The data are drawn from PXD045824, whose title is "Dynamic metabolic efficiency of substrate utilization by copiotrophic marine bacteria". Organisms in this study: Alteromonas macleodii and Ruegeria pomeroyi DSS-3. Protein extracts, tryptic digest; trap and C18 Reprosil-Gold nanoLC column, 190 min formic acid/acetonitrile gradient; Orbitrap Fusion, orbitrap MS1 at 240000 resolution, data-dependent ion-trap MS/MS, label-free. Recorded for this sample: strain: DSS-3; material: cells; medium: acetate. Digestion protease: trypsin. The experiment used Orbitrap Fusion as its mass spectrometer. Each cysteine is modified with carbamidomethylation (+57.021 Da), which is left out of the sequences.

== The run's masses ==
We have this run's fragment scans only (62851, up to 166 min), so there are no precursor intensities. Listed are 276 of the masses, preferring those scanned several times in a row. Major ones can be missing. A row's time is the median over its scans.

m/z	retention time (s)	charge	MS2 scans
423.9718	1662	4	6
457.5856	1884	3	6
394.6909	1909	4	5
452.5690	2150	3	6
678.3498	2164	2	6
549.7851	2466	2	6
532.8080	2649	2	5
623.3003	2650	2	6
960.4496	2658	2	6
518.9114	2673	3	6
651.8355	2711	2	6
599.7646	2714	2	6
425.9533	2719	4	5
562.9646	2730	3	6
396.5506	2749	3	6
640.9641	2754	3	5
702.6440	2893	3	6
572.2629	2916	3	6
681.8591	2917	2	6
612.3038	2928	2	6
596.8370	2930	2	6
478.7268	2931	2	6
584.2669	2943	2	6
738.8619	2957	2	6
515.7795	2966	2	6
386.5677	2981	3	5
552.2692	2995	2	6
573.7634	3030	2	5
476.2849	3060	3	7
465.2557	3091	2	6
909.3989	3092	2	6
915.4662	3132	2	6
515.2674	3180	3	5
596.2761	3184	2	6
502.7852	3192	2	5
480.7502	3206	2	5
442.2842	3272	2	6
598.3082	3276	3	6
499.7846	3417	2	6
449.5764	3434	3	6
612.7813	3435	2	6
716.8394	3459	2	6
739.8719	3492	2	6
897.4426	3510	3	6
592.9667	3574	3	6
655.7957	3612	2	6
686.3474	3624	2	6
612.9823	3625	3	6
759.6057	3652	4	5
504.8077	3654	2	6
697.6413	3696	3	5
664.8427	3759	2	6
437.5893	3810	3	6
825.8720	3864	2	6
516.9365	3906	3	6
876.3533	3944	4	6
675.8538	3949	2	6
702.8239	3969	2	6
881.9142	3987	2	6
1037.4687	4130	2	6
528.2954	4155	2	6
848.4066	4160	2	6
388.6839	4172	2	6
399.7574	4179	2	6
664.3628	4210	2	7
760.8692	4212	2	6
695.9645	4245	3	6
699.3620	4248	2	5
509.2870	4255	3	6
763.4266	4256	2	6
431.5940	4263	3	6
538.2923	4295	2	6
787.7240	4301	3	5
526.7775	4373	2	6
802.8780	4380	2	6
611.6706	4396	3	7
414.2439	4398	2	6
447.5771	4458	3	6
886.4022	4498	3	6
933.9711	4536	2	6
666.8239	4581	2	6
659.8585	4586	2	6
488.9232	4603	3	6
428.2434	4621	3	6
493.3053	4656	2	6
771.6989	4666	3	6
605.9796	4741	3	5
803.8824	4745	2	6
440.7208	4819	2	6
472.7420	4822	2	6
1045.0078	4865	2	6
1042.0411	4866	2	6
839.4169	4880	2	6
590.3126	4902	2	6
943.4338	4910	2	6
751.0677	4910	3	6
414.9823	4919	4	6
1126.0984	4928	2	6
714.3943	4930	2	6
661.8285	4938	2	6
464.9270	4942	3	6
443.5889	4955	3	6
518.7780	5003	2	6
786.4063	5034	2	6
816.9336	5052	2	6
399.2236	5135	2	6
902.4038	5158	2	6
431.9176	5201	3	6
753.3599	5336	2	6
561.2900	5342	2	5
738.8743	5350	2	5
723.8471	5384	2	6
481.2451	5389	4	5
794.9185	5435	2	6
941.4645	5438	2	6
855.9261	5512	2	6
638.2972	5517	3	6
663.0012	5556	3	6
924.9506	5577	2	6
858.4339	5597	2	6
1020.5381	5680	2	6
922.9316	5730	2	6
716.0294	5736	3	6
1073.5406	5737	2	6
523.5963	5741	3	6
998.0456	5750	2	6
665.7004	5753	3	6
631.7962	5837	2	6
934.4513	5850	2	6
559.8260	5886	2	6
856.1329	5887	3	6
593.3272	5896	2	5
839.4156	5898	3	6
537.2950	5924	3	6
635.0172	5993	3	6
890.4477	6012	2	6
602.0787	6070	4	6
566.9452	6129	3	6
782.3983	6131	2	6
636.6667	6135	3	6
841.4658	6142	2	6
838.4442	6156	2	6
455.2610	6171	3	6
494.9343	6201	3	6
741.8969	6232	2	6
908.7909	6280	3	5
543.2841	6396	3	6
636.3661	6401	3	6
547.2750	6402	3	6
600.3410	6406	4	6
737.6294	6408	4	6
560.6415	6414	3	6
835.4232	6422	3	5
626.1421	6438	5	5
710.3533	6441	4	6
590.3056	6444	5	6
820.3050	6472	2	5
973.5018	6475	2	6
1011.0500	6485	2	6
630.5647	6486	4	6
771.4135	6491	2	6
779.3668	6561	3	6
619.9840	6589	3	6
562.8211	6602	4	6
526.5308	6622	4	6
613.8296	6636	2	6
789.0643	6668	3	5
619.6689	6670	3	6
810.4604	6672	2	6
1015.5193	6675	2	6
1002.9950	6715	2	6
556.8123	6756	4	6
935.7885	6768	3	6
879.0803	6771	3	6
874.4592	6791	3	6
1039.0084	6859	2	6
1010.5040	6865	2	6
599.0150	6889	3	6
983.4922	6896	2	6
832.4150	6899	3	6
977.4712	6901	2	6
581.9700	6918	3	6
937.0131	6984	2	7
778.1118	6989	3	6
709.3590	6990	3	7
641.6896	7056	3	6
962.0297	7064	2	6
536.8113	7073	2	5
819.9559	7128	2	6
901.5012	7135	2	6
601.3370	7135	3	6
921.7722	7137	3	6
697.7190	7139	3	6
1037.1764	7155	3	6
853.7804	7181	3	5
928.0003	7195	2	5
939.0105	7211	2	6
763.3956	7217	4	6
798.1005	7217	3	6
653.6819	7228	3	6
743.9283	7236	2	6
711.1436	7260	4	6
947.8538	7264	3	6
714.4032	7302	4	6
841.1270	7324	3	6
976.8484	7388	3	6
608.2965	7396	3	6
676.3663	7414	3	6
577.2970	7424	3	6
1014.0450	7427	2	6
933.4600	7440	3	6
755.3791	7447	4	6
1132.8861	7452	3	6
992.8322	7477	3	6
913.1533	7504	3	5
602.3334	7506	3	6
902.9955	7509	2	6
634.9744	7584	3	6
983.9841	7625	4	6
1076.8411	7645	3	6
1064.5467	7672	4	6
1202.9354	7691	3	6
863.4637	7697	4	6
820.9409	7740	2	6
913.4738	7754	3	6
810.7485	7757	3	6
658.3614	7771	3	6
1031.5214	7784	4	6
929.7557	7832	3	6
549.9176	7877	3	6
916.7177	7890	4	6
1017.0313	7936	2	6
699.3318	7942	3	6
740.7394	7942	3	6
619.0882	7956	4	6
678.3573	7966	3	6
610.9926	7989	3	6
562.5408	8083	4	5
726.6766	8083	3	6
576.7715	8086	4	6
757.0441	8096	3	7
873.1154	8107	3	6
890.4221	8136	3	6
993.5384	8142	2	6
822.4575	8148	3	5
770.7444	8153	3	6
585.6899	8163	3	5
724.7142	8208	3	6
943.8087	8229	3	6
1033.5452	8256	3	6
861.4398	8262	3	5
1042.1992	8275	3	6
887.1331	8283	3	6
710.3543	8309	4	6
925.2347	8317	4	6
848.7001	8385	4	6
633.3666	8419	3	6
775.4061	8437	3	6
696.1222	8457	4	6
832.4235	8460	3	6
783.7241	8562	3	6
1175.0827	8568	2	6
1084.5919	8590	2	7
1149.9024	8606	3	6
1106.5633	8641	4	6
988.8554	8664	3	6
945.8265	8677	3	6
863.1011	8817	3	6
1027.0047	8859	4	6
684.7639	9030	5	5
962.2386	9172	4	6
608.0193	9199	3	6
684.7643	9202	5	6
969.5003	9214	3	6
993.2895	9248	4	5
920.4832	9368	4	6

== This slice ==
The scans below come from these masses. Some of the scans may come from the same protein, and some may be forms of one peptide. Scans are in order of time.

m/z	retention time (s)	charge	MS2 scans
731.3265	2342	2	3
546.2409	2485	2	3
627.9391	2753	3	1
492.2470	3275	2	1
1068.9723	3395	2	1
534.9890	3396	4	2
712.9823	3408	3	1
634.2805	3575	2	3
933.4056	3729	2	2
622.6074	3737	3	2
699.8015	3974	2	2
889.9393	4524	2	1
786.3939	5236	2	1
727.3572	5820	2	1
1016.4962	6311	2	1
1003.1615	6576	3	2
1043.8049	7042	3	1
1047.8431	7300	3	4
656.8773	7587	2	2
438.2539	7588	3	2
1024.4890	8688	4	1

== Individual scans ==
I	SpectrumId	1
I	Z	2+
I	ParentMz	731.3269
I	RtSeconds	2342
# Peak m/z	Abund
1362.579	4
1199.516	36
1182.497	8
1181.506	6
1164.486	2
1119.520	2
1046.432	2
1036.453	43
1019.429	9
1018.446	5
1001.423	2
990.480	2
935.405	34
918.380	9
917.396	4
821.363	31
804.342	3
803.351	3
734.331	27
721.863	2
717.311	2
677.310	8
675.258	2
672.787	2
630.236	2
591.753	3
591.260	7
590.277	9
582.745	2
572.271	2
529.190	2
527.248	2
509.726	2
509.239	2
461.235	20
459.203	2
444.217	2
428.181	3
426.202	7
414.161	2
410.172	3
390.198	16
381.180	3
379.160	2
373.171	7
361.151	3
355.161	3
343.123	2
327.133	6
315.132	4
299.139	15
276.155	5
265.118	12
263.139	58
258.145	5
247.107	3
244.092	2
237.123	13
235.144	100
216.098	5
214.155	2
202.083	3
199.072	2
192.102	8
Peaks accounted for: 276.155 (y2 +EK); 390.198 (y3 +N); 461.235 (y4 +A); 590.277 (y5 +E); 677.310 (y6 +S); 734.331 (y7 +G); 821.363 (y8 +S); 935.405 (y9 +N); 1036.453 (y10 +T); 1199.516 (y11 +Y); 1362.579 (y12 +Y); 263.139 (b2 +VY); 426.202 (b3 +Y); 527.248 (b4 +T); 1001.423 (b9); 258.145 (y2-H2O); 373.171 (y3-NH3); 572.271 (y5-H2O); 717.311 (y7-NH3); 803.351 (y8-H2O); 804.342 (y8-NH3); 917.396 (y9-H2O); 918.380 (y9-NH3); 459.203 (y9-H2O 2+); 1018.446 (y10-H2O); 1019.429 (y10-NH3); 509.726 (y10-H2O 2+); 1181.506 (y11-H2O); 1182.497 (y11-NH3); 591.260 (y11-H2O 2+); 591.753 (y11-NH3 2+); 672.787 (y12-H2O 2+); 509.239 (b4-H2O); 235.144 (a2); 202.083 (int(NS)); 216.098 (int(TN)); 237.123 (int(YT-CO)); 244.092 (int(NE)); 247.107 (int(YT-H2O)); 265.118 (int(YT)); 299.139 (int(YY-CO)); 315.132 (int(EAN)); 327.133 (int(YY)); 361.151 (int(YTN-H2O)); 379.160 (int(YTN)); 410.172 (int(YYT-H2O)); 428.181 (int(YYT))
Proposed sequence: VYYTNSGSEANEK
Estimated probability: 99%
Source protein: Taurine--pyruvate aminotransferase (tpa, Q5LVM7)

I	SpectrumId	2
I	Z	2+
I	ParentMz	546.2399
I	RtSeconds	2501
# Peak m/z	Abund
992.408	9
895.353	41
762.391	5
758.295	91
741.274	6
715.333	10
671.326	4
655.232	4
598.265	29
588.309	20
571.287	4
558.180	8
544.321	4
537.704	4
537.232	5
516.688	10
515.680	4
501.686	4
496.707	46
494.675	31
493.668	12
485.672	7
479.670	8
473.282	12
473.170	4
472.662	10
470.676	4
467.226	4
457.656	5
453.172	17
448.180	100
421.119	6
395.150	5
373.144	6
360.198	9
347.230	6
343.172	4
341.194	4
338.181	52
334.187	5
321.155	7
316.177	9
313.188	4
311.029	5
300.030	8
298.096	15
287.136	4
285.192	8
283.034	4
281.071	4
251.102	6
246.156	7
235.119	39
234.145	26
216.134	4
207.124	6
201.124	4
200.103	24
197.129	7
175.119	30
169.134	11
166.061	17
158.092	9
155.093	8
Peaks accounted for: 175.119 (y1 +R); 338.181 (y2 +Y); 467.226 (y3 +E); 598.265 (y4 +M); 758.295 (y5 +C); 895.353 (y6 +H); 448.180 (y6 2+); 992.408 (y7 +P); 496.707 (y7 2+); 197.129 (b2 +VP); 334.187 (b3 +H); 158.092 (y1-NH3); 321.155 (y2-NH3); 741.274 (y5-NH3); 316.177 (b3-H2O); 169.134 (a2); 537.232 (prec-H2O 2+); 207.124 (int(PH-CO)); 235.119 (int(PH)); 298.096 (int(HC)); 395.150 (int(PHC)); 421.119 (int(CME)); 558.180 (int(HCME)); 655.232 (int(PHCME))
Proposed sequence: VPHCMEYR
Estimated probability: 99%
Source protein: Taurine--pyruvate aminotransferase (tpa, Q5LVM7)

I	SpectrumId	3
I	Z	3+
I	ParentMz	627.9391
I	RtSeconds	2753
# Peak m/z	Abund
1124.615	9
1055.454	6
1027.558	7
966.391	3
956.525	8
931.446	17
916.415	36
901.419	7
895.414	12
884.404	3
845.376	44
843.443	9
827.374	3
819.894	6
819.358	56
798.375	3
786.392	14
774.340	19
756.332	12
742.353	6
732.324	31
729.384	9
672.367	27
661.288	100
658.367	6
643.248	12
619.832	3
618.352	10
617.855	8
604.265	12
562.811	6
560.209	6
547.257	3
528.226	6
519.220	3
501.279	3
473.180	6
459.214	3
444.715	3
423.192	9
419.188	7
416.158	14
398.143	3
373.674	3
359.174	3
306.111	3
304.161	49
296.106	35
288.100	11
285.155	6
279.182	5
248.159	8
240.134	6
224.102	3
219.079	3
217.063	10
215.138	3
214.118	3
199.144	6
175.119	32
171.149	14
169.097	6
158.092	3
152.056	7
Peaks accounted for: 175.119 (y1 +R); 304.161 (y2 +E); 419.188 (y3 +D); 604.265 (y5 +GQ); 661.288 (y6 +G); 732.324 (y7 +A); 819.358 (y8 +S); 966.391 (y9 +M[Oxidation]); 519.220 (y10 2+ +A); 416.158 (b3 +DYH); 473.180 (b4 +G); 560.209 (b5 +S); 774.340 (b7 +TL); 845.376 (b8 +A); 423.192 (b8 2+); 916.415 (b9 +A); 158.092 (y1-NH3); 398.143 (b3-H2O); 643.248 (b6-H2O); 756.332 (b7-H2O); 827.374 (b8-H2O); 215.138 (int(TL)); 219.079 (int(AM[Oxidation])); 288.100 (int(AM[Oxidation]S-H2O)); 306.111 (int(AM[Oxidation]S))
Proposed sequence: DYHGSTLAAM[Oxidation]SAGGQDER
Estimated probability: 99%
Source protein: Taurine--pyruvate aminotransferase (tpa, Q5LVM7)
Likely co-fragmented peptide: KPALNAAIANNR, 2+, precursor 626.86. Ions: 658.367 (y6); 843.443 (y8); 956.525 (y9); 1027.558 (y10); 1124.615 (y11)

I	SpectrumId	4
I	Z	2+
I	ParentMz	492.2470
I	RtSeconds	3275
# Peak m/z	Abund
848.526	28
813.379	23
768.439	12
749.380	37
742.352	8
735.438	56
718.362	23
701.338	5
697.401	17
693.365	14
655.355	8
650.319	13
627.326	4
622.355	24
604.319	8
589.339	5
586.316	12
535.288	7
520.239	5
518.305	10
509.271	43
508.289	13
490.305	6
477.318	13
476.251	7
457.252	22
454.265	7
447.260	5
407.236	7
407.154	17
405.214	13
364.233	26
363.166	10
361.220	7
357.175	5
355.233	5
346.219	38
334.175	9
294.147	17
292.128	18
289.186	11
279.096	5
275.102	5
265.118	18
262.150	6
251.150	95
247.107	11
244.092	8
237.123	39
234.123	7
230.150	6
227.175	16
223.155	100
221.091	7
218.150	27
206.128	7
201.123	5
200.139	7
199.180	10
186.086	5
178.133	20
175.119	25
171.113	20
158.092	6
Peaks accounted for: 294.147 (y2 +M[Oxidation]K); 535.288 (y4 +QL); 650.319 (y5 +D); 813.379 (y6 +Y); 171.113 (b2 +AV); 334.175 (b3 +Y); 230.150 (y2-CH4SO); 586.316 (y5-CH4SO); 749.380 (y6-CH4SO)
Proposed sequence: AVYDQLM[Oxidation]K
Estimated probability: 90%
Source protein: Taurine--pyruvate aminotransferase (tpa, Q5LVM7)

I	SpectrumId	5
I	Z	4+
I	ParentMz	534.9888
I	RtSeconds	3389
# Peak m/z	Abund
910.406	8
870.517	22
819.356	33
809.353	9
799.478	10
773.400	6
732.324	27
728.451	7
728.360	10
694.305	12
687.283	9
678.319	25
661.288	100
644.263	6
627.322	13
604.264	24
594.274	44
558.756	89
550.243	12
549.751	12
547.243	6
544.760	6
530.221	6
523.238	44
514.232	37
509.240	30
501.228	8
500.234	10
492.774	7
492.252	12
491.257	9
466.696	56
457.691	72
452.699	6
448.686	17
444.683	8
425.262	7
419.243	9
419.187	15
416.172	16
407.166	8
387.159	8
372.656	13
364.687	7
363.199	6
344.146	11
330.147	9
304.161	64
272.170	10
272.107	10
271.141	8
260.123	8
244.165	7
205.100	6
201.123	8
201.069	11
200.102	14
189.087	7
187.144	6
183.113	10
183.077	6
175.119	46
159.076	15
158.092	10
Against scan 3, the neutral mass is about 255.13 Da heavier. Shared peaks include scan 3's y1, y2, y3, y5, y6, y7 and y8.
Peaks accounted for: 175.119 (y1 +R); 304.161 (y2 +E); 419.187 (y3 +D); 547.243 (y4 +Q); 604.264 (y5 +G); 661.288 (y6 +G); 732.324 (y7 +A); 819.356 (y8 +S); 387.159 (b3 +DRD); 687.283 (b5 +YH); 344.146 (b5 2+); 372.656 (b6 2+ +G); 416.172 (b7 2+ +S); 466.696 (b8 2+ +T); 523.238 (b9 2+ +L); 558.756 (b10 2+ +A); 594.274 (b11 2+ +A); 158.092 (y1-NH3); 530.221 (y4-NH3); 644.263 (y6-NH3); 407.166 (b7-H2O 2+); 457.691 (b8-H2O 2+); 514.232 (b9-H2O 2+); 549.751 (b10-H2O 2+); 550.243 (b10-NH3 2+); 694.305 (b13-H2O 2+); 159.076 (int(SA)); 189.087 (int(ST))
Proposed sequence: DRDYHGSTLAAMSAGGQDER
Estimated probability: 99%
Source protein: Taurine--pyruvate aminotransferase (tpa, Q5LVM7)

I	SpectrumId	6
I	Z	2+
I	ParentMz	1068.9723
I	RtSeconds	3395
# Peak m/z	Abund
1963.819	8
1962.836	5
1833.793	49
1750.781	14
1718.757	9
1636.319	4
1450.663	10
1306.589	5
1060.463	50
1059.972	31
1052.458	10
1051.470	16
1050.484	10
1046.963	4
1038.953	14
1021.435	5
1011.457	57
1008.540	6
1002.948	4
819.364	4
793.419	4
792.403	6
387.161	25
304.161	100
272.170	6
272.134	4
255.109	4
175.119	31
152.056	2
Same neutral mass as scan 5, at another charge and at about the same time. Shared peaks include scan 5's b3, y1, y2 and y8.
Peaks accounted for: 175.119 (y1 +R); 304.161 (y2 +E); 819.364 (y8); 1021.435 (y10 +AM); 1306.589 (y13 +TLA); 1450.663 (y15 +GS); 1750.781 (y17 +YH); 1011.457 (y19 2+ +RD); 272.134 (b2 +DR); 387.161 (b3 +D); 1718.757 (b17); 1833.793 (b18 +D); 1962.836 (b19 +E); 1002.948 (y19-NH3 2+); 255.109 (b2-NH3); 1059.972 (prec-H2O 2+); 1060.463 (prec-NH3 2+)
Proposed sequence: DRDYHGSTLAAMSAGGQDER
Estimated probability: 99%
Source protein: Taurine--pyruvate aminotransferase (tpa, Q5LVM7)

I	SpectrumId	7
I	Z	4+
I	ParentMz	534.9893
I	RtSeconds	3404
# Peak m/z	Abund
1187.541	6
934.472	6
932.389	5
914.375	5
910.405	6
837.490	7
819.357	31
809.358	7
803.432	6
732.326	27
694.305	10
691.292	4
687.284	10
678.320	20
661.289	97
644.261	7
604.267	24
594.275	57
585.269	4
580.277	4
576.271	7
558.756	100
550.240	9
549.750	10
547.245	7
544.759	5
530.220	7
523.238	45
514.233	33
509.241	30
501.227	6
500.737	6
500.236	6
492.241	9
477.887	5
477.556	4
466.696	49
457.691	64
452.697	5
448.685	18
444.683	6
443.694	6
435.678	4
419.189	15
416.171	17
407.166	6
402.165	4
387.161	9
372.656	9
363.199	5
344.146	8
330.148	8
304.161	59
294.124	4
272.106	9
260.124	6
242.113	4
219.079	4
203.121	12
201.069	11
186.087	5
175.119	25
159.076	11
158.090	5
Same neutral mass as scan 6, in a different charge state and at about the same time. Recurring here: scan 6's b3, y1, y2 and y8.
Peaks accounted for: 175.119 (y1 +R); 304.161 (y2 +E); 419.189 (y3 +D); 547.245 (y4 +Q); 604.267 (y5 +G); 661.289 (y6 +G); 732.326 (y7 +A); 819.357 (y8 +S); 387.161 (b3 +DRD); 687.284 (b5 +YH); 344.146 (b5 2+); 372.656 (b6 2+ +G); 416.171 (b7 2+ +S); 932.389 (b8 +T); 466.696 (b8 2+); 523.238 (b9 2+ +L); 558.756 (b10 2+ +A); 1187.541 (b11 +A); 594.275 (b11 2+); 158.090 (y1-NH3); 402.165 (y3-NH3); 530.220 (y4-NH3); 294.124 (y5-NH3 2+); 644.261 (y6-NH3); 407.166 (b7-H2O 2+); 914.375 (b8-H2O); 457.691 (b8-H2O 2+); 514.233 (b9-H2O 2+); 549.750 (b10-H2O 2+); 550.240 (b10-NH3 2+); 585.269 (b11-H2O 2+); 694.305 (b13-H2O 2+); 159.076 (int(SA)); 186.087 (int(GQ)); 201.069 (int(MS-H2O)); 219.079 (int(MS))
Proposed sequence: DRDYHGSTLAAMSAGGQDER
Estimated probability: 99%
Source protein: Taurine--pyruvate aminotransferase (tpa, Q5LVM7)

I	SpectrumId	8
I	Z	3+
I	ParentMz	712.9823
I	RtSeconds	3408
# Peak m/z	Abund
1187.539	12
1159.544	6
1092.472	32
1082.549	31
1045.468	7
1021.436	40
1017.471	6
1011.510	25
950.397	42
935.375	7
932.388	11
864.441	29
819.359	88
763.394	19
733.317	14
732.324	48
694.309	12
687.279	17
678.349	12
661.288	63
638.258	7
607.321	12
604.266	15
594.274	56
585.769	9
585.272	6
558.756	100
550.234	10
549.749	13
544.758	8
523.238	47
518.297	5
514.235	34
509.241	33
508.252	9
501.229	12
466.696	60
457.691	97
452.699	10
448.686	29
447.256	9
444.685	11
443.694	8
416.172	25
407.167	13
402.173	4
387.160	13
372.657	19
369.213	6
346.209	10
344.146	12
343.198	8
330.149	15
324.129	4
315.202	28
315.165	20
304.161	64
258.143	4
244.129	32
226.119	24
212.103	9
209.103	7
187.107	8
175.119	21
Same neutral mass as scan 5, at another charge and at about the same time. The peaks in common include that scan's b10 2+, b11 2+, y1, y2, y5, y6, y7 and y8.
Peaks accounted for: 175.119 (y1 +R); 304.161 (y2 +E); 604.266 (y5 +GQD); 661.288 (y6 +G); 732.324 (y7 +A); 819.359 (y8 +S); 950.397 (y9 +M); 1021.436 (y10 +A); 1092.472 (y11 +A); 387.160 (b3 +DRD); 687.279 (b5 +YH); 344.146 (b5 2+); 372.657 (b6 2+ +G); 416.172 (b7 2+ +S); 932.388 (b8 +T); 466.696 (b8 2+); 1045.468 (b9 +L); 523.238 (b9 2+); 558.756 (b10 2+ +A); 1187.539 (b11 +A); 594.274 (b11 2+); 407.167 (b7-H2O 2+); 457.691 (b8-H2O 2+); 514.235 (b9-H2O 2+); 549.749 (b10-H2O 2+); 585.272 (b11-H2O 2+); 694.309 (b13-H2O 2+); 1017.471 (a9); 1159.544 (a11)
Proposed sequence: DRDYHGSTLAAMSAGGQDER
Estimated probability: 99%
Source protein: Taurine--pyruvate aminotransferase (tpa, Q5LVM7)
Likely co-fragmented peptide: VSGVAFTGSTATAQK, 2+, precursor 712.87. Ions: 187.107 (b2); 244.129 (b3); 343.198 (b4); 346.209 (y3); 447.256 (y4); 763.394 (y8); 864.441 (y9); 1011.510 (y10); 1082.549 (y11)

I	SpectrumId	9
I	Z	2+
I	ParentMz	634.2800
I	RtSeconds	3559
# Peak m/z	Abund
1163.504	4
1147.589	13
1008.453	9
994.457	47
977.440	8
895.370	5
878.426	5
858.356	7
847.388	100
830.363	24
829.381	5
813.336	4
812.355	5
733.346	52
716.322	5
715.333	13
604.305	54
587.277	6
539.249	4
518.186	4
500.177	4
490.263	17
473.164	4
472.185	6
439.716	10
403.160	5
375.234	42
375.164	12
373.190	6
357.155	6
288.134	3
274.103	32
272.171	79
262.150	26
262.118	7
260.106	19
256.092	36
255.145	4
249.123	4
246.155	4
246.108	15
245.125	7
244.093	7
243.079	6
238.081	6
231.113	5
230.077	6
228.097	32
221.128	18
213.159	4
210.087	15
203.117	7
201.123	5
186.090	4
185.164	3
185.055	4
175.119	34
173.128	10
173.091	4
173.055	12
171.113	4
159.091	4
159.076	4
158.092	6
Peaks accounted for: 175.119 (y1 +R); 262.150 (y2 +S); 375.234 (y3 +L); 490.263 (y4 +D); 604.305 (y5 +N); 733.346 (y6 +E); 847.388 (y7 +N); 994.457 (y8 +F); 173.055 (b2 +DG); 274.103 (b3 +T); 158.092 (y1-NH3); 245.125 (y2-NH3); 587.277 (y5-NH3); 715.333 (y6-H2O); 716.322 (y6-NH3); 829.381 (y7-H2O); 830.363 (y7-NH3); 539.249 (y9-H2O 2+); 256.092 (b3-H2O); 403.160 (b4-H2O); 518.186 (b5-NH3); 246.108 (a3); 159.076 (int(GT)); 173.128 (int(LS-CO)); 201.123 (int(LS)); 221.128 (int(TF-CO)); 230.077 (int(ND)); 231.113 (int(TF-H2O)); 244.093 (int(NE)); 249.123 (int(TF)); 262.118 (int(FN)); 473.164 (int(NEND))
Proposed sequence: DGTFNENDLSR
Estimated probability: 99%
Source protein: Taurine--pyruvate aminotransferase (tpa, Q5LVM7)

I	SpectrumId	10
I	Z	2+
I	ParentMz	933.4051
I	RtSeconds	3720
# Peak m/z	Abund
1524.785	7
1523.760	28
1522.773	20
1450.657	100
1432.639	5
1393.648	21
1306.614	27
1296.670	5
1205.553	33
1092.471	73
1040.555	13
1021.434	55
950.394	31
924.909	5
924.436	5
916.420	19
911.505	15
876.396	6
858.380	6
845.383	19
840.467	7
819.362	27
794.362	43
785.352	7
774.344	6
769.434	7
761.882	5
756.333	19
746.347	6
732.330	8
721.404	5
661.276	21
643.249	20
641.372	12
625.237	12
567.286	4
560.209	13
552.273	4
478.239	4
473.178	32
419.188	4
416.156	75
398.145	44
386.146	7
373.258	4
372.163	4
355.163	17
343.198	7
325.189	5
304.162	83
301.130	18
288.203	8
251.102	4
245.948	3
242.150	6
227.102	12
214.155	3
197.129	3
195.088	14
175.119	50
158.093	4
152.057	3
Against scan 3, this peptide measures about 16.00 Da lighter. Recurring here: that scan's b7, b8, b9, y1, y2, y3, y7 and y8. Moved by the same mass: that scan's y9 to 950.394.
Peaks accounted for: 175.119 (y1 +R); 304.162 (y2 +E); 419.188 (y3 +D); 732.330 (y7); 819.362 (y8 +S); 950.394 (y9 +M); 1021.434 (y10 +A); 1092.471 (y11 +A); 1205.553 (y12 +L); 1306.614 (y13 +T); 1393.648 (y14 +S); 1450.657 (y15 +G); 794.362 (y16 2+ +H); 416.156 (b3 +DYH); 473.178 (b4 +G); 560.209 (b5 +S); 774.344 (b7 +TL); 845.383 (b8 +A); 916.420 (b9 +A); 158.093 (y1-NH3); 1432.639 (y15-H2O); 785.352 (y16-H2O 2+); 398.145 (b3-H2O); 643.249 (b6-H2O); 756.333 (b7-H2O); 251.102 (a2); 746.347 (a7); 924.909 (prec-NH3 2+); 195.088 (int(HG)); 301.130 (int(YH))
Proposed sequence: DYHGSTLAAMSAGGQDER
Estimated probability: 99%
Source protein: Taurine--pyruvate aminotransferase (tpa, Q5LVM7)
Likely co-fragmented peptide: QLTPEQQEAAGAGPNVVR, 2+, precursor 932.98. Ions: 242.150 (b2); 343.198 (b3); 373.258 (y3); 641.372 (y6); 769.434 (y8); 840.467 (y9); 911.505 (y10); 1040.555 (y11); 1296.670 (y13)

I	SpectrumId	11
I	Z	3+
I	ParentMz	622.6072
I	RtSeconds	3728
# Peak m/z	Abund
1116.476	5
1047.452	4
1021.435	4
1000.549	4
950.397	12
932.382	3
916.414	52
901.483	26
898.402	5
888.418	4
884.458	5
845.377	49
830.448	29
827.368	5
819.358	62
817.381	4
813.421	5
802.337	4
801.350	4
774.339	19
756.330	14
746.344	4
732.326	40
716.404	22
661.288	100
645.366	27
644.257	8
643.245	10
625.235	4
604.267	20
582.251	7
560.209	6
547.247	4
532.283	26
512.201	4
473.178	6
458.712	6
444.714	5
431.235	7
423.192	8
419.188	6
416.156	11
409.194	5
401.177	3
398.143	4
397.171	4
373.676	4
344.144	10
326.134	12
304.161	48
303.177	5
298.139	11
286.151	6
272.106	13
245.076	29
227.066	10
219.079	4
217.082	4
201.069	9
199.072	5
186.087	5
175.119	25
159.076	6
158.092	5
Same neutral mass as scan 10, in a different charge state and at about the same time. Shared peaks include scan 10's b9, y1, y2, y3, y7, y8, y9 and y10.
Peaks accounted for: 175.119 (y1 +R); 304.161 (y2 +E); 419.188 (y3 +D); 547.247 (y4 +Q); 604.267 (y5 +G); 661.288 (y6 +G); 732.326 (y7 +A); 819.358 (y8 +S); 950.397 (y9 +M); 1021.435 (y10 +A); 416.156 (b3 +DYH); 473.178 (b4 +G); 560.209 (b5 +S); 774.339 (b7 +TL); 845.377 (b8 +A); 423.192 (b8 2+); 916.414 (b9 +A); 458.712 (b9 2+); 1047.452 (b10 +M); 158.092 (y1-NH3); 286.151 (y2-H2O); 401.177 (y3-H2O); 644.257 (y6-NH3); 801.350 (y8-H2O); 802.337 (y8-NH3); 932.382 (y9-H2O); 398.143 (b3-H2O); 643.245 (b6-H2O); 756.330 (b7-H2O); 827.368 (b8-H2O); 898.402 (b9-H2O); 1116.476 (b11-H2O); 746.344 (a7); 817.381 (a8); 888.418 (a9); 159.076 (int(SA)); 186.087 (int(GQ)); 201.069 (int(MS-H2O)); 219.079 (int(MS))
Proposed sequence: DYHGSTLAAMSAGGQDER
Estimated probability: 99%
Source protein: Taurine--pyruvate aminotransferase (tpa, Q5LVM7)
Likely co-fragmented peptide: EDVANALTQQR, 2+, precursor 622.81. Ions: 245.076 (b2); 303.177 (y2); 344.144 (b3); 431.235 (y3); 532.283 (y4); 645.366 (y5); 716.404 (y6); 830.448 (y7); 901.483 (y8); 1000.549 (y9)

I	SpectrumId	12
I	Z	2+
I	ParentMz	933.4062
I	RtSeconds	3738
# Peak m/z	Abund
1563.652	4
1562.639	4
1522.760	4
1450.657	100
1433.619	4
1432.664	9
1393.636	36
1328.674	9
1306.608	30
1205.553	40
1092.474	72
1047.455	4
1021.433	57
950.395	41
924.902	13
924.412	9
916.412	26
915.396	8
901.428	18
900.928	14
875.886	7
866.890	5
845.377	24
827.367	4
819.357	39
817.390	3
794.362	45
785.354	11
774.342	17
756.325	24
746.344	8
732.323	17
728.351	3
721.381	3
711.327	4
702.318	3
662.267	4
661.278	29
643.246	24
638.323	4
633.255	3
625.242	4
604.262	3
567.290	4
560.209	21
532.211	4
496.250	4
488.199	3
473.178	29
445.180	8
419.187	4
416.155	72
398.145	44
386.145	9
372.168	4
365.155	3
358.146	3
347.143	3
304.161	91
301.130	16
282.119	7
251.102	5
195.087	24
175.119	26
The same neutral mass as scan 11, in a different charge state and at about the same time. Recurring here: scan 11's y1, y2, y3, y5, y7, y8, y9 and y10.
Peaks accounted for: 175.119 (y1 +R); 304.161 (y2 +E); 419.187 (y3 +D); 604.262 (y5 +GQ); 732.323 (y7 +AG); 819.357 (y8 +S); 950.395 (y9 +M); 1021.433 (y10 +A); 1092.474 (y11 +A); 1205.553 (y12 +L); 1306.608 (y13 +T); 1393.636 (y14 +S); 1450.657 (y15 +G); 794.362 (y16 2+ +H); 875.886 (y17 2+ +Y); 416.155 (b3 +DYH); 473.178 (b4 +G); 560.209 (b5 +S); 774.342 (b7 +TL); 845.377 (b8 +A); 916.412 (b9 +A); 1047.455 (b10 +M); 1562.639 (b16); 1433.619 (y15-NH3); 785.354 (y16-H2O 2+); 866.890 (y17-H2O 2+); 398.145 (b3-H2O); 643.246 (b6-H2O); 756.325 (b7-H2O); 827.367 (b8-H2O); 251.102 (a2); 445.180 (a4); 532.211 (a5); 746.344 (a7); 924.902 (prec-NH3 2+); 195.087 (int(HG)); 282.119 (int(HGS)); 301.130 (int(YH)); 1563.652 (b16 13C)
Proposed sequence: DYHGSTLAAMSAGGQDER
Estimated probability: 99%
Source protein: Taurine--pyruvate aminotransferase (tpa, Q5LVM7)

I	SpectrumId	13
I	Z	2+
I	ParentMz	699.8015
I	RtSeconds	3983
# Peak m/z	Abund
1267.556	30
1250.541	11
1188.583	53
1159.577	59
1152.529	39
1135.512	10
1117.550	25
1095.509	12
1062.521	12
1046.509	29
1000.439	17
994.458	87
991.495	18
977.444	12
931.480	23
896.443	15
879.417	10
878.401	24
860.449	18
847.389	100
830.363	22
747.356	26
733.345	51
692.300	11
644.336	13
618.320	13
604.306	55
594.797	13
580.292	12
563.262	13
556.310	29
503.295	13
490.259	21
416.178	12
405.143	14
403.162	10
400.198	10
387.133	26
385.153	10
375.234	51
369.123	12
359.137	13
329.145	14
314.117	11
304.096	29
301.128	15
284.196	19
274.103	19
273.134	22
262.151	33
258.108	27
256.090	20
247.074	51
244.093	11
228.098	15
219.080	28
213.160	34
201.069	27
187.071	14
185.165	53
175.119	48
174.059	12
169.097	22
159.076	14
Compared with scan 9, this peptide measures about 131.04 Da heavier. Recurring here: scan 9's y1, y2, y3, y4, y5, y6, y7 and y8. Moved by the same mass: scan 9's b2 to 304.096 (b3 here), b3 to 405.143 (b4 here).
Peaks accounted for: 175.119 (y1 +R); 262.151 (y2 +S); 375.234 (y3 +L); 490.259 (y4 +D); 604.306 (y5 +N); 733.345 (y6 +E); 847.389 (y7 +N); 994.458 (y8 +F); 1095.509 (y9 +T); 1152.529 (y10 +G); 1267.556 (y11 +D); 247.074 (b2 +MD); 304.096 (b3 +G); 405.143 (b4 +T); 830.363 (y7-NH3); 1135.512 (y10-NH3); 1250.541 (y11-NH3); 387.133 (b4-H2O); 219.080 (a2); 159.076 (int(GT)); 244.093 (int(NE)); 256.090 (int(DGT-H2O)); 274.103 (int(DGT))
Proposed sequence: MDGTFNENDLSR
Estimated probability: 99%
Source protein: Taurine--pyruvate aminotransferase (tpa, Q5LVM7)

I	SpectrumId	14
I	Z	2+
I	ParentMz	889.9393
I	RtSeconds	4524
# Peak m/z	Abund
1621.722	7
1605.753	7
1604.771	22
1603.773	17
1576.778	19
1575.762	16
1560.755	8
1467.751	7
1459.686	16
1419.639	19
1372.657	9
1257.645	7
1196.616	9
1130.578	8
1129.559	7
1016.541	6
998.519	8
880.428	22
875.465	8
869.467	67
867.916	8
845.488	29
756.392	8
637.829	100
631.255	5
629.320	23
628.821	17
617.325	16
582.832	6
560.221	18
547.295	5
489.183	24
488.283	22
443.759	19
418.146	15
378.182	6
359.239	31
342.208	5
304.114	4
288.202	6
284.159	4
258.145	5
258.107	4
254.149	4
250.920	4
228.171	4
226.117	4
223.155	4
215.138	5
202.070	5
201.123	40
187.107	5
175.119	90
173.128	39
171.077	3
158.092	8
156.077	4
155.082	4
Peaks accounted for: none made
Proposed sequence: unidentified
Some peaks fit a peptide that may have been co-isolated: SLTSDQMELREEAIR, 2+, precursor 889.44. Ions: 175.119 (y1); 201.123 (b2); 288.202 (y2); 359.239 (y3); 488.283 (y4); 617.325 (y5); 1419.639 (b12); 1603.773 (b14)

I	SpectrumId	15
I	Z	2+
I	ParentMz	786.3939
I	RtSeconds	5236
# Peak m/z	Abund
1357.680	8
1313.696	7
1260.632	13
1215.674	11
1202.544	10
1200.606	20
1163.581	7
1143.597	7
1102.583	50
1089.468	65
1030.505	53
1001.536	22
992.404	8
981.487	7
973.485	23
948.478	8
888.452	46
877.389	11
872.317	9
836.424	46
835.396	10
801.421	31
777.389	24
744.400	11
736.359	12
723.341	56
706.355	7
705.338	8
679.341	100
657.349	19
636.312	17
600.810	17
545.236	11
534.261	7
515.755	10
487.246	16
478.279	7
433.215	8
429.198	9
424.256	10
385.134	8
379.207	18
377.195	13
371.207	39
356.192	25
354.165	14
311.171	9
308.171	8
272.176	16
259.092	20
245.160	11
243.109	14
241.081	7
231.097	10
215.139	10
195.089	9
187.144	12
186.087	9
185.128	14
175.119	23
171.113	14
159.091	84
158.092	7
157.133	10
Peaks accounted for: 175.119 (y1 +R); 379.207 (y3 +FG); 636.312 (y6 +GAE); 723.341 (y7 +S); 836.424 (y8 +L); 973.485 (y9 +H); 487.246 (y9 2+); 1030.505 (y10 +G); 515.755 (y10 2+); 1143.597 (y11 +L); 1200.606 (y12 +G); 600.810 (y12 2+); 1313.696 (y13 +L); 657.349 (y13 2+); 259.092 (b2 +EE); 429.198 (b4 +LG); 736.359 (b7 +LGH); 158.092 (y1-NH3); 241.081 (b2-H2O); 354.165 (b3-H2O); 231.097 (a2); 777.389 (prec-H2O 2+); 308.171 (int(LGH))
Proposed sequence: EELGLGHLSGAEFGR
Estimated probability: 99%
Source protein: Taurine--pyruvate aminotransferase (tpa, Q5LVM7)
Likely co-fragmented peptide: AIWLPDGDTAEADAK, 2+, precursor 786.88. Ions: 185.128 (b2); 371.207 (b3); 705.338 (y7); 877.389 (y9); 1089.468 (y11); 1202.544 (y12)

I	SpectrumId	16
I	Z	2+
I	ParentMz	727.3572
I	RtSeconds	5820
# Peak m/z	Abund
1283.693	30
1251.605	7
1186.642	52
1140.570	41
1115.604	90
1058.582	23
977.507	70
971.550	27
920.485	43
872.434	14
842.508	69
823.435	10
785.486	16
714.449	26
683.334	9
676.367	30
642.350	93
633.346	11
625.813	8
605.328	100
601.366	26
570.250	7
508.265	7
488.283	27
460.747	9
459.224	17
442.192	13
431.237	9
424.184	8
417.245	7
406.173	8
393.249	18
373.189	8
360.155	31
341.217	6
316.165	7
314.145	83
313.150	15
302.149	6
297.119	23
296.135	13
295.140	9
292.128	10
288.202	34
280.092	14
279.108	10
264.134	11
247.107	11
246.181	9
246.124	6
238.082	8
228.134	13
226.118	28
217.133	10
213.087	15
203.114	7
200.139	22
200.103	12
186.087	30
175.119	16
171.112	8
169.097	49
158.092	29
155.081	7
Peaks accounted for: 246.181 (y2 +VK); 393.249 (y3 +F); 605.328 (y5 +PD); 676.367 (y6 +A); 823.435 (y7 +F); 920.485 (y8 +P); 460.747 (y8 2+); 977.507 (y9 +G); 1140.570 (y10 +Y); 186.087 (b2 +NA); 314.145 (b3 +Q); 1251.605 (y11-NH3); 625.813 (y11-H2O 2+); 296.135 (b3-H2O); 297.119 (b3-NH3); 158.092 (a2); 302.149 (int(GPF)); 316.165 (int(PFA)); 360.155 (int(PDF)); 373.189 (int(GPFA)); 459.224 (int(PDFV))
Proposed sequence: NAQYGPFAPDFVK
Estimated probability: 99%
Source protein: Taurine--pyruvate aminotransferase (tpa, Q5LVM7)
Likely co-fragmented peptide: AVPAGSEGALIAELR, 2+, precursor 727.40. Ions: 171.112 (b2); 175.119 (y1); 288.202 (y2); 417.245 (y3); 488.283 (y4); 601.366 (y5); 714.449 (y6); 785.486 (y7); 842.508 (y8); 971.550 (y9); 1058.582 (y10); 1115.604 (y11); 1186.642 (y12); 1283.693 (y13)

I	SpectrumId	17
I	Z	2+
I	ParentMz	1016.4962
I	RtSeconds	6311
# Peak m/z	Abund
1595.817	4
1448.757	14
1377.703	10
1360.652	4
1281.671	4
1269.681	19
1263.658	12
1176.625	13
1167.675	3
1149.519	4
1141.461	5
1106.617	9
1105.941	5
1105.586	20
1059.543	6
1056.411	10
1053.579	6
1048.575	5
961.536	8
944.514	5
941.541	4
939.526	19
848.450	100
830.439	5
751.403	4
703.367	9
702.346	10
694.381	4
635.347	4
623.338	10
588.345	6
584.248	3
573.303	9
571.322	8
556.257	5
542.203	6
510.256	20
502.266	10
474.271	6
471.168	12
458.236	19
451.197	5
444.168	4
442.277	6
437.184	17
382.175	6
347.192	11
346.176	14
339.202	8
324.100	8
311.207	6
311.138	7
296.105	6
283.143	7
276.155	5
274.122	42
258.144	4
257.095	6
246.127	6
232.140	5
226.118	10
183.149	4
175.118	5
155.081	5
Peaks accounted for: 276.155 (y2 +EK); 347.192 (y3 +A); 510.256 (y4 +Y); 623.338 (y5 +L); 694.381 (y6 +A); 751.403 (y7 +G); 848.450 (y8 +P); 961.536 (y9 +I); 1048.575 (y10 +S); 1105.586 (y11 +G); 1176.625 (y12 +A); 1263.658 (y13 +S); 1377.703 (y14 +N); 1595.817 (y16 +FA); 274.122 (b2 +LC); 437.184 (b3 +Y); 584.248 (b4 +F); 258.144 (y2-H2O); 830.439 (y8-H2O); 944.514 (y9-NH3); 246.127 (a2); 556.257 (a4); 155.081 (int(PG)); 226.118 (int(PGA)); 283.143 (int(YF-CO)); 296.105 (int(CY-CO)); 311.138 (int(YF)); 324.100 (int(CY)); 339.202 (int(IPGA)); 382.175 (int(YFA)); 471.168 (int(CYF)); 502.266 (int(PGALY)); 542.203 (int(CYFA)); 573.303 (int(PGALYA))
Proposed sequence: LCYFANSAGSIPGALYAEK
Estimated probability: 99%
Source protein: Taurine--pyruvate aminotransferase (tpa, Q5LVM7)

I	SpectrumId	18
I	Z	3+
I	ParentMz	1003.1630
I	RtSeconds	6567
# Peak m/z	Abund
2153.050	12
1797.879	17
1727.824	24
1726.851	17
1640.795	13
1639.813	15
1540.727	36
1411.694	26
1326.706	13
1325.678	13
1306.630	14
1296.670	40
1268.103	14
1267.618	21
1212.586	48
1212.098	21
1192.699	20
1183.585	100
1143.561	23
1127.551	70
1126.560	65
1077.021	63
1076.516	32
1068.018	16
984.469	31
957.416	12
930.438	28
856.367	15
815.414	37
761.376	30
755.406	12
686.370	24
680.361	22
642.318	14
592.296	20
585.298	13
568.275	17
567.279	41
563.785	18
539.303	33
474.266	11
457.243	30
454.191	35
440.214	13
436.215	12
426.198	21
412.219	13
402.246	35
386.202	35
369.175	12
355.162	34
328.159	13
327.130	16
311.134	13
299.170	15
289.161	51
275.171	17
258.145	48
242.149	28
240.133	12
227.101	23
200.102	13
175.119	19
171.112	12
Peaks accounted for: 175.119 (y1 +R); 289.161 (y3 +GG); 402.246 (y4 +I); 539.303 (y5 +H); 686.370 (y6 +F); 815.414 (y7 +E); 930.438 (y8 +D); 1126.560 (y10 +PV); 563.785 (y10 2+); 1183.585 (y11 +G); 592.296 (y11 2+); 1296.670 (y12 +L); 1411.694 (y13 +D); 1540.727 (y14 +E); 1639.813 (y15 +V); 1726.851 (y16 +S); 1797.879 (y17 +A); 1076.516 (y20 2+ +PEQ); 1212.098 (y23 2+ +GIT); 258.145 (b3 +SGL); 386.202 (b4 +Q); 457.243 (b5 +A); 585.298 (b6 +Q); 642.318 (b7 +G); 755.406 (b8 +I); 1267.618 (y24-NH3 2+); 240.133 (b3-H2O); 369.175 (b4-NH3); 440.214 (b5-NH3); 568.275 (b6-NH3); 171.112 (int(GL)); 200.102 (int(QA)); 227.101 (int(PE)); 242.149 (int(LQ)); 299.170 (int(GLQ)); 328.159 (int(QAQ)); 355.162 (int(PEQ)); 426.198 (int(PEQA)); 1077.021 (y20 2+ 13C)
Proposed sequence: SGLQAQGITPEQASVEDLGPVDEFHIGGR
Estimated probability: 99%
Source protein: Methyltransferase type 11 domain-containing protein (SPO2245, Q5LR84)

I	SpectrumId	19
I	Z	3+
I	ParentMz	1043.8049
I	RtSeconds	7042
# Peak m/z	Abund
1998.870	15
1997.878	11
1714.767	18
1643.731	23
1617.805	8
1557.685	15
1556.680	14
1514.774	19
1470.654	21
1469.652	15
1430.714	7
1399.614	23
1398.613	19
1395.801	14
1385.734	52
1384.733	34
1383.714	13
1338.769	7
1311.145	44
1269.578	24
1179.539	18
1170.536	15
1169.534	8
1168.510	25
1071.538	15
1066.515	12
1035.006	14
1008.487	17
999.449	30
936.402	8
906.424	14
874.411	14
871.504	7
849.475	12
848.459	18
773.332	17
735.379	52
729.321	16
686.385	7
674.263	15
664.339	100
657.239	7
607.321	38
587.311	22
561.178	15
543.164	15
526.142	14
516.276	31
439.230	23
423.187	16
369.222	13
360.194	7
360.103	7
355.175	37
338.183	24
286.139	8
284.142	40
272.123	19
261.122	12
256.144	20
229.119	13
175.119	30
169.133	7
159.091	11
Peaks accounted for: 175.119 (y1 +R); 338.183 (y2 +Y); 439.230 (y3 +T); 607.321 (y5 +PA); 664.339 (y6 +G); 735.379 (y7 +A); 848.459 (y8 +L); 1008.487 (y9 +C); 1168.510 (y10 +C); 1269.578 (y11 +T); 1398.613 (y12 +E); 1469.652 (y13 +A); 1556.680 (y14 +S); 1643.731 (y15 +S); 1714.767 (y16 +A); 1997.878 (y18 +PW); 999.449 (y18 2+); 561.178 (b5); 674.263 (b6 +L); 773.332 (b7 +V); 936.402 (b8 +Y); 1170.536 (y21-NH3 2+); 543.164 (b5-H2O); 657.239 (b6-NH3); 229.119 (int(DL)); 256.144 (int(PW-CO)); 261.122 (int(YP)); 284.142 (int(PW)); 355.175 (int(PWA)); 360.103 (int(DED)); 360.194 (int(VYP)); 159.091 (Imm-W); 1399.614 (y12 13C); 1470.654 (y13 13C); 1557.685 (y14 13C); 1998.870 (y18 13C)
Proposed sequence: SNDEDLVYPVPWASSAETCCLAGPATYR
Estimated probability: 99%
Source protein: Methyltransferase type 11 domain-containing protein (SPO2245, Q5LR84)

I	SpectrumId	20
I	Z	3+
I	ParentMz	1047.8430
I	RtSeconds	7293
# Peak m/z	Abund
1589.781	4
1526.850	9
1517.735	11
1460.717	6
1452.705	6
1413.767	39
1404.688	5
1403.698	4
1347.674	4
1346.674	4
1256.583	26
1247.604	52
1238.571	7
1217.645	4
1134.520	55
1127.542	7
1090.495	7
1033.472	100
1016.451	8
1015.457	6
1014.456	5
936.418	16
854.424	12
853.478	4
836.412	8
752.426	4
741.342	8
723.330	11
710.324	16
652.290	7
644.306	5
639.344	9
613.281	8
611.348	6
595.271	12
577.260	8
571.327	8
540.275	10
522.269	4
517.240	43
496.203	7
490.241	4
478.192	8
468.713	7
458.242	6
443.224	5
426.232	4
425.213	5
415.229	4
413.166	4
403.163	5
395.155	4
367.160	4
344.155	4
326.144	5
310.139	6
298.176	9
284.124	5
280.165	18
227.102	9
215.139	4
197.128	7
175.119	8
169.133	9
Peaks accounted for: 175.119 (y1 +R); 490.241 (y3 +WE); 710.324 (y5 +GY); 936.418 (y7 +PE); 468.713 (y7 2+); 1033.472 (y8 +P); 517.240 (y8 2+); 1134.520 (y9 +T); 1247.604 (y10 +I); 1346.674 (y11 +V); 1403.698 (y12 +G); 1460.717 (y13 +G); 1517.735 (y14 +G); 284.124 (b3 +EGP); 413.166 (b4 +E); 613.281 (b6 +TV); 741.342 (b8 +GA); 854.424 (b9 +L); 1014.456 (b10 +C); 1127.542 (b11 +L); 1256.583 (b12 +E); 1452.705 (b14 +PV); 1015.457 (y8-H2O); 1016.451 (y8-NH3); 395.155 (b4-H2O); 496.203 (b5-H2O); 595.271 (b6-H2O); 652.290 (b7-H2O); 723.330 (b8-H2O); 836.412 (b9-H2O); 1238.571 (b12-H2O); 169.133 (int(PV-CO)); 197.128 (int(PV)); 215.139 (int(IT)); 227.102 (int(PE)); 280.165 (int(PVT-H2O)); 298.176 (int(PVT)); 403.163 (int(CLE)); 426.232 (int(PVTAG)); 458.242 (int(ALCL)); 1347.674 (y11 13C)
Proposed sequence: EGPETVGALCLEPVTAGGGVITPPEGYWER
Estimated probability: 99%
Source protein: Taurine--pyruvate aminotransferase (tpa, Q5LVM7)

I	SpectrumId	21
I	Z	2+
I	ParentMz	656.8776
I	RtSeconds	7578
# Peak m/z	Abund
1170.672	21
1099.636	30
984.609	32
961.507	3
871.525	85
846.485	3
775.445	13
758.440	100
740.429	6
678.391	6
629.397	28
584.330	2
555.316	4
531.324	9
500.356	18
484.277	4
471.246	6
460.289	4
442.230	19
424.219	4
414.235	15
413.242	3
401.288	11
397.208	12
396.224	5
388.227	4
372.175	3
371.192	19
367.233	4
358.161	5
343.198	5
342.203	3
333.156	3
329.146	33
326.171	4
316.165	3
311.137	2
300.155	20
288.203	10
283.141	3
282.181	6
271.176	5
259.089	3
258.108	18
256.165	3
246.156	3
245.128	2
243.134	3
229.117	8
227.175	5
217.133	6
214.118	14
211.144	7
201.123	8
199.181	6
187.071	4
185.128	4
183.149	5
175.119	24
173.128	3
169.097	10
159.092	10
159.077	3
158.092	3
Peaks accounted for: 175.119 (y1 +R); 288.203 (y2 +L); 401.288 (y3 +I); 500.356 (y4 +V); 629.397 (y5 +E); 758.440 (y6 +E); 871.525 (y7 +I); 984.609 (y8 +L); 1099.636 (y9 +D); 1170.672 (y10 +A); 214.118 (b3 +AAA); 329.146 (b4 +D); 442.230 (b5 +L); 555.316 (b6 +I); 158.092 (y1-NH3); 271.176 (y2-NH3); 740.429 (y6-H2O); 311.137 (b4-H2O); 424.219 (b5-H2O); 414.235 (a5); 159.077 (int(AD-CO)); 187.071 (int(AD)); 199.181 (int(LI-CO)); 227.175 (int(LI)); 229.117 (int(DL)); 243.134 (int(IE)); 258.108 (int(AAD)); 300.155 (int(ADL)); 342.203 (int(DLI)); 358.161 (int(EEV)); 371.192 (int(AADL)); 372.175 (int(IEE)); 413.242 (int(ADLI)); 471.246 (int(DLIE))
Proposed sequence: AAADLIEEVILR
Estimated probability: 99%
Source protein: Taurine--pyruvate aminotransferase (tpa, Q5LVM7)
Likely co-fragmented peptide: VTGTDAWSWDAPFALTAR, 3+, precursor 655.65. Ions: 201.123 (b2); 246.156 (y2); 460.289 (y4); 531.324 (y5); 678.391 (y6); 775.445 (y7); 846.485 (y8); 961.507 (y9)

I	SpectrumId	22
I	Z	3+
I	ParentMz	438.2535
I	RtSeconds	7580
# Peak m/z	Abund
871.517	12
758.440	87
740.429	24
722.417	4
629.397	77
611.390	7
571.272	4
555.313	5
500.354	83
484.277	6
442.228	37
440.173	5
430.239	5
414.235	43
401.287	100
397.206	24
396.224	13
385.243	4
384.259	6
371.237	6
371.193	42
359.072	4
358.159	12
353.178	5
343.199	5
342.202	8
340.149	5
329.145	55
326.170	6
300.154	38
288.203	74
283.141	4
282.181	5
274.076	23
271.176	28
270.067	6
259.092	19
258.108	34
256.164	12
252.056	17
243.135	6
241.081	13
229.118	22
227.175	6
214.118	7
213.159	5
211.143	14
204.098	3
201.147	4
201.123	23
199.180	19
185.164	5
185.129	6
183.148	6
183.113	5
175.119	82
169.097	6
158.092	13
The same neutral mass as scan 21, at another charge and at about the same time. Shared peaks include scan 21's b6, y1, y2, y3, y4, y5, y6 and y7.
Peaks accounted for: 175.119 (y1 +R); 288.203 (y2 +L); 401.287 (y3 +I); 201.147 (y3 2+); 500.354 (y4 +V); 629.397 (y5 +E); 758.440 (y6 +E); 871.517 (y7 +I); 214.118 (b3 +AAA); 329.145 (b4 +D); 442.228 (b5 +L); 555.313 (b6 +I); 158.092 (y1-NH3); 271.176 (y2-NH3); 384.259 (y3-NH3); 611.390 (y5-H2O); 740.429 (y6-H2O); 414.235 (a5); 185.164 (int(VI-CO)); 199.180 (int(LI-CO)); 201.123 (int(DL-CO)); 213.159 (int(VI)); 227.175 (int(LI)); 229.118 (int(DL)); 241.081 (int(EE-H2O)); 243.135 (int(IE)); 258.108 (int(AAD)); 259.092 (int(EE)); 300.154 (int(ADL)); 340.149 (int(EEV-H2O)); 342.202 (int(DLI)); 358.159 (int(EEV)); 371.193 (int(AADL))
Proposed sequence: AAADLIEEVILR
Estimated probability: 99%
Source protein: Taurine--pyruvate aminotransferase (tpa, Q5LVM7)

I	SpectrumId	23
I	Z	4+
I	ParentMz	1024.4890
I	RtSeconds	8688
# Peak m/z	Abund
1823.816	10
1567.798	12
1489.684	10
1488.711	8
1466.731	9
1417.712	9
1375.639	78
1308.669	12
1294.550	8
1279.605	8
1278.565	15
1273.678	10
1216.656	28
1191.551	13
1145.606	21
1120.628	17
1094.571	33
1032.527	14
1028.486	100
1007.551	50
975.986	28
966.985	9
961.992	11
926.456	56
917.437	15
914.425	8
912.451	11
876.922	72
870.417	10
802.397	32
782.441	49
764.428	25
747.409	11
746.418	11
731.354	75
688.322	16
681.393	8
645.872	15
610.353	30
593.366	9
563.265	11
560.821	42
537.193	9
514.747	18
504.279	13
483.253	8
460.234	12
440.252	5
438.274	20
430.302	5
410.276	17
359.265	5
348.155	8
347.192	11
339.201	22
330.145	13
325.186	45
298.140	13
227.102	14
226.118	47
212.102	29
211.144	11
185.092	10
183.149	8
Peaks accounted for: none made
Proposed sequence: no confident match
Some peaks fit a peptide that may have been co-isolated: GNDGDTTTFGVGATLVTSADVSEDAVYALVK, 3+, precursor 1025.16. Ions: 359.265 (y3); 430.302 (y4); 593.366 (y5); 1094.571 (y10); 1294.550 (b14); 1308.669 (y12); 1466.731 (y14)

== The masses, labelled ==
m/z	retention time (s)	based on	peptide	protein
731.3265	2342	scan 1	VYYTNSGSEANEK	tpa
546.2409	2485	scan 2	VPHCMEYR	tpa
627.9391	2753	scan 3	DYHGSTLAAM[Oxidation]SAGGQDER	tpa
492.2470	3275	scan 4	AVYDQLM[Oxidation]K	tpa
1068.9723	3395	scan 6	DRDYHGSTLAAMSAGGQDER	tpa
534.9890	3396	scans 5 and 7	DRDYHGSTLAAMSAGGQDER	tpa
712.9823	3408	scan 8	DRDYHGSTLAAMSAGGQDER	tpa
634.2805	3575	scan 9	DGTFNENDLSR	tpa
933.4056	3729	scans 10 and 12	DYHGSTLAAMSAGGQDER	tpa
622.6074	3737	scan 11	DYHGSTLAAMSAGGQDER	tpa
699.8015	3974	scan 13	MDGTFNENDLSR	tpa
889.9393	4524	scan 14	unlabelled	-
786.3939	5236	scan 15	EELGLGHLSGAEFGR	tpa
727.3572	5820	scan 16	NAQYGPFAPDFVK	tpa
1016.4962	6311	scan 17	LCYFANSAGSIPGALYAEK	tpa
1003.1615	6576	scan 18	SGLQAQGITPEQASVEDLGPVDEFHIGGR	Methyltransferase type 11 domain-containing protein (Q5LR84)
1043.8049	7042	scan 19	SNDEDLVYPVPWASSAETCCLAGPATYR	Methyltransferase type 11 domain-containing protein (Q5LR84)
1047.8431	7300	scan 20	EGPETVGALCLEPVTAGGGVITPPEGYWER	tpa
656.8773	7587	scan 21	AAADLIEEVILR	tpa
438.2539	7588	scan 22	AAADLIEEVILR	tpa
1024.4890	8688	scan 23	unlabelled	-

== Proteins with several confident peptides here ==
- Scans 1, 2, 3, 4, 5, 6, 7, 8, 9, 10, 11, 12, 13, 15, 16, 17, 20, 21 and 22: 12 peptides of Taurine--pyruvate aminotransferase (tpa, Q5LVM7). These scans cover residues 1-12, 78-104, 115-127, 151-191 and 193-249 of its 465 residues.
- Scans 18 and 19: 2 peptides of Methyltransferase type 11 domain-containing protein (SPO2245, Q5LR84). These scans cover residues 153-181 and 304-331 of its 407 residues.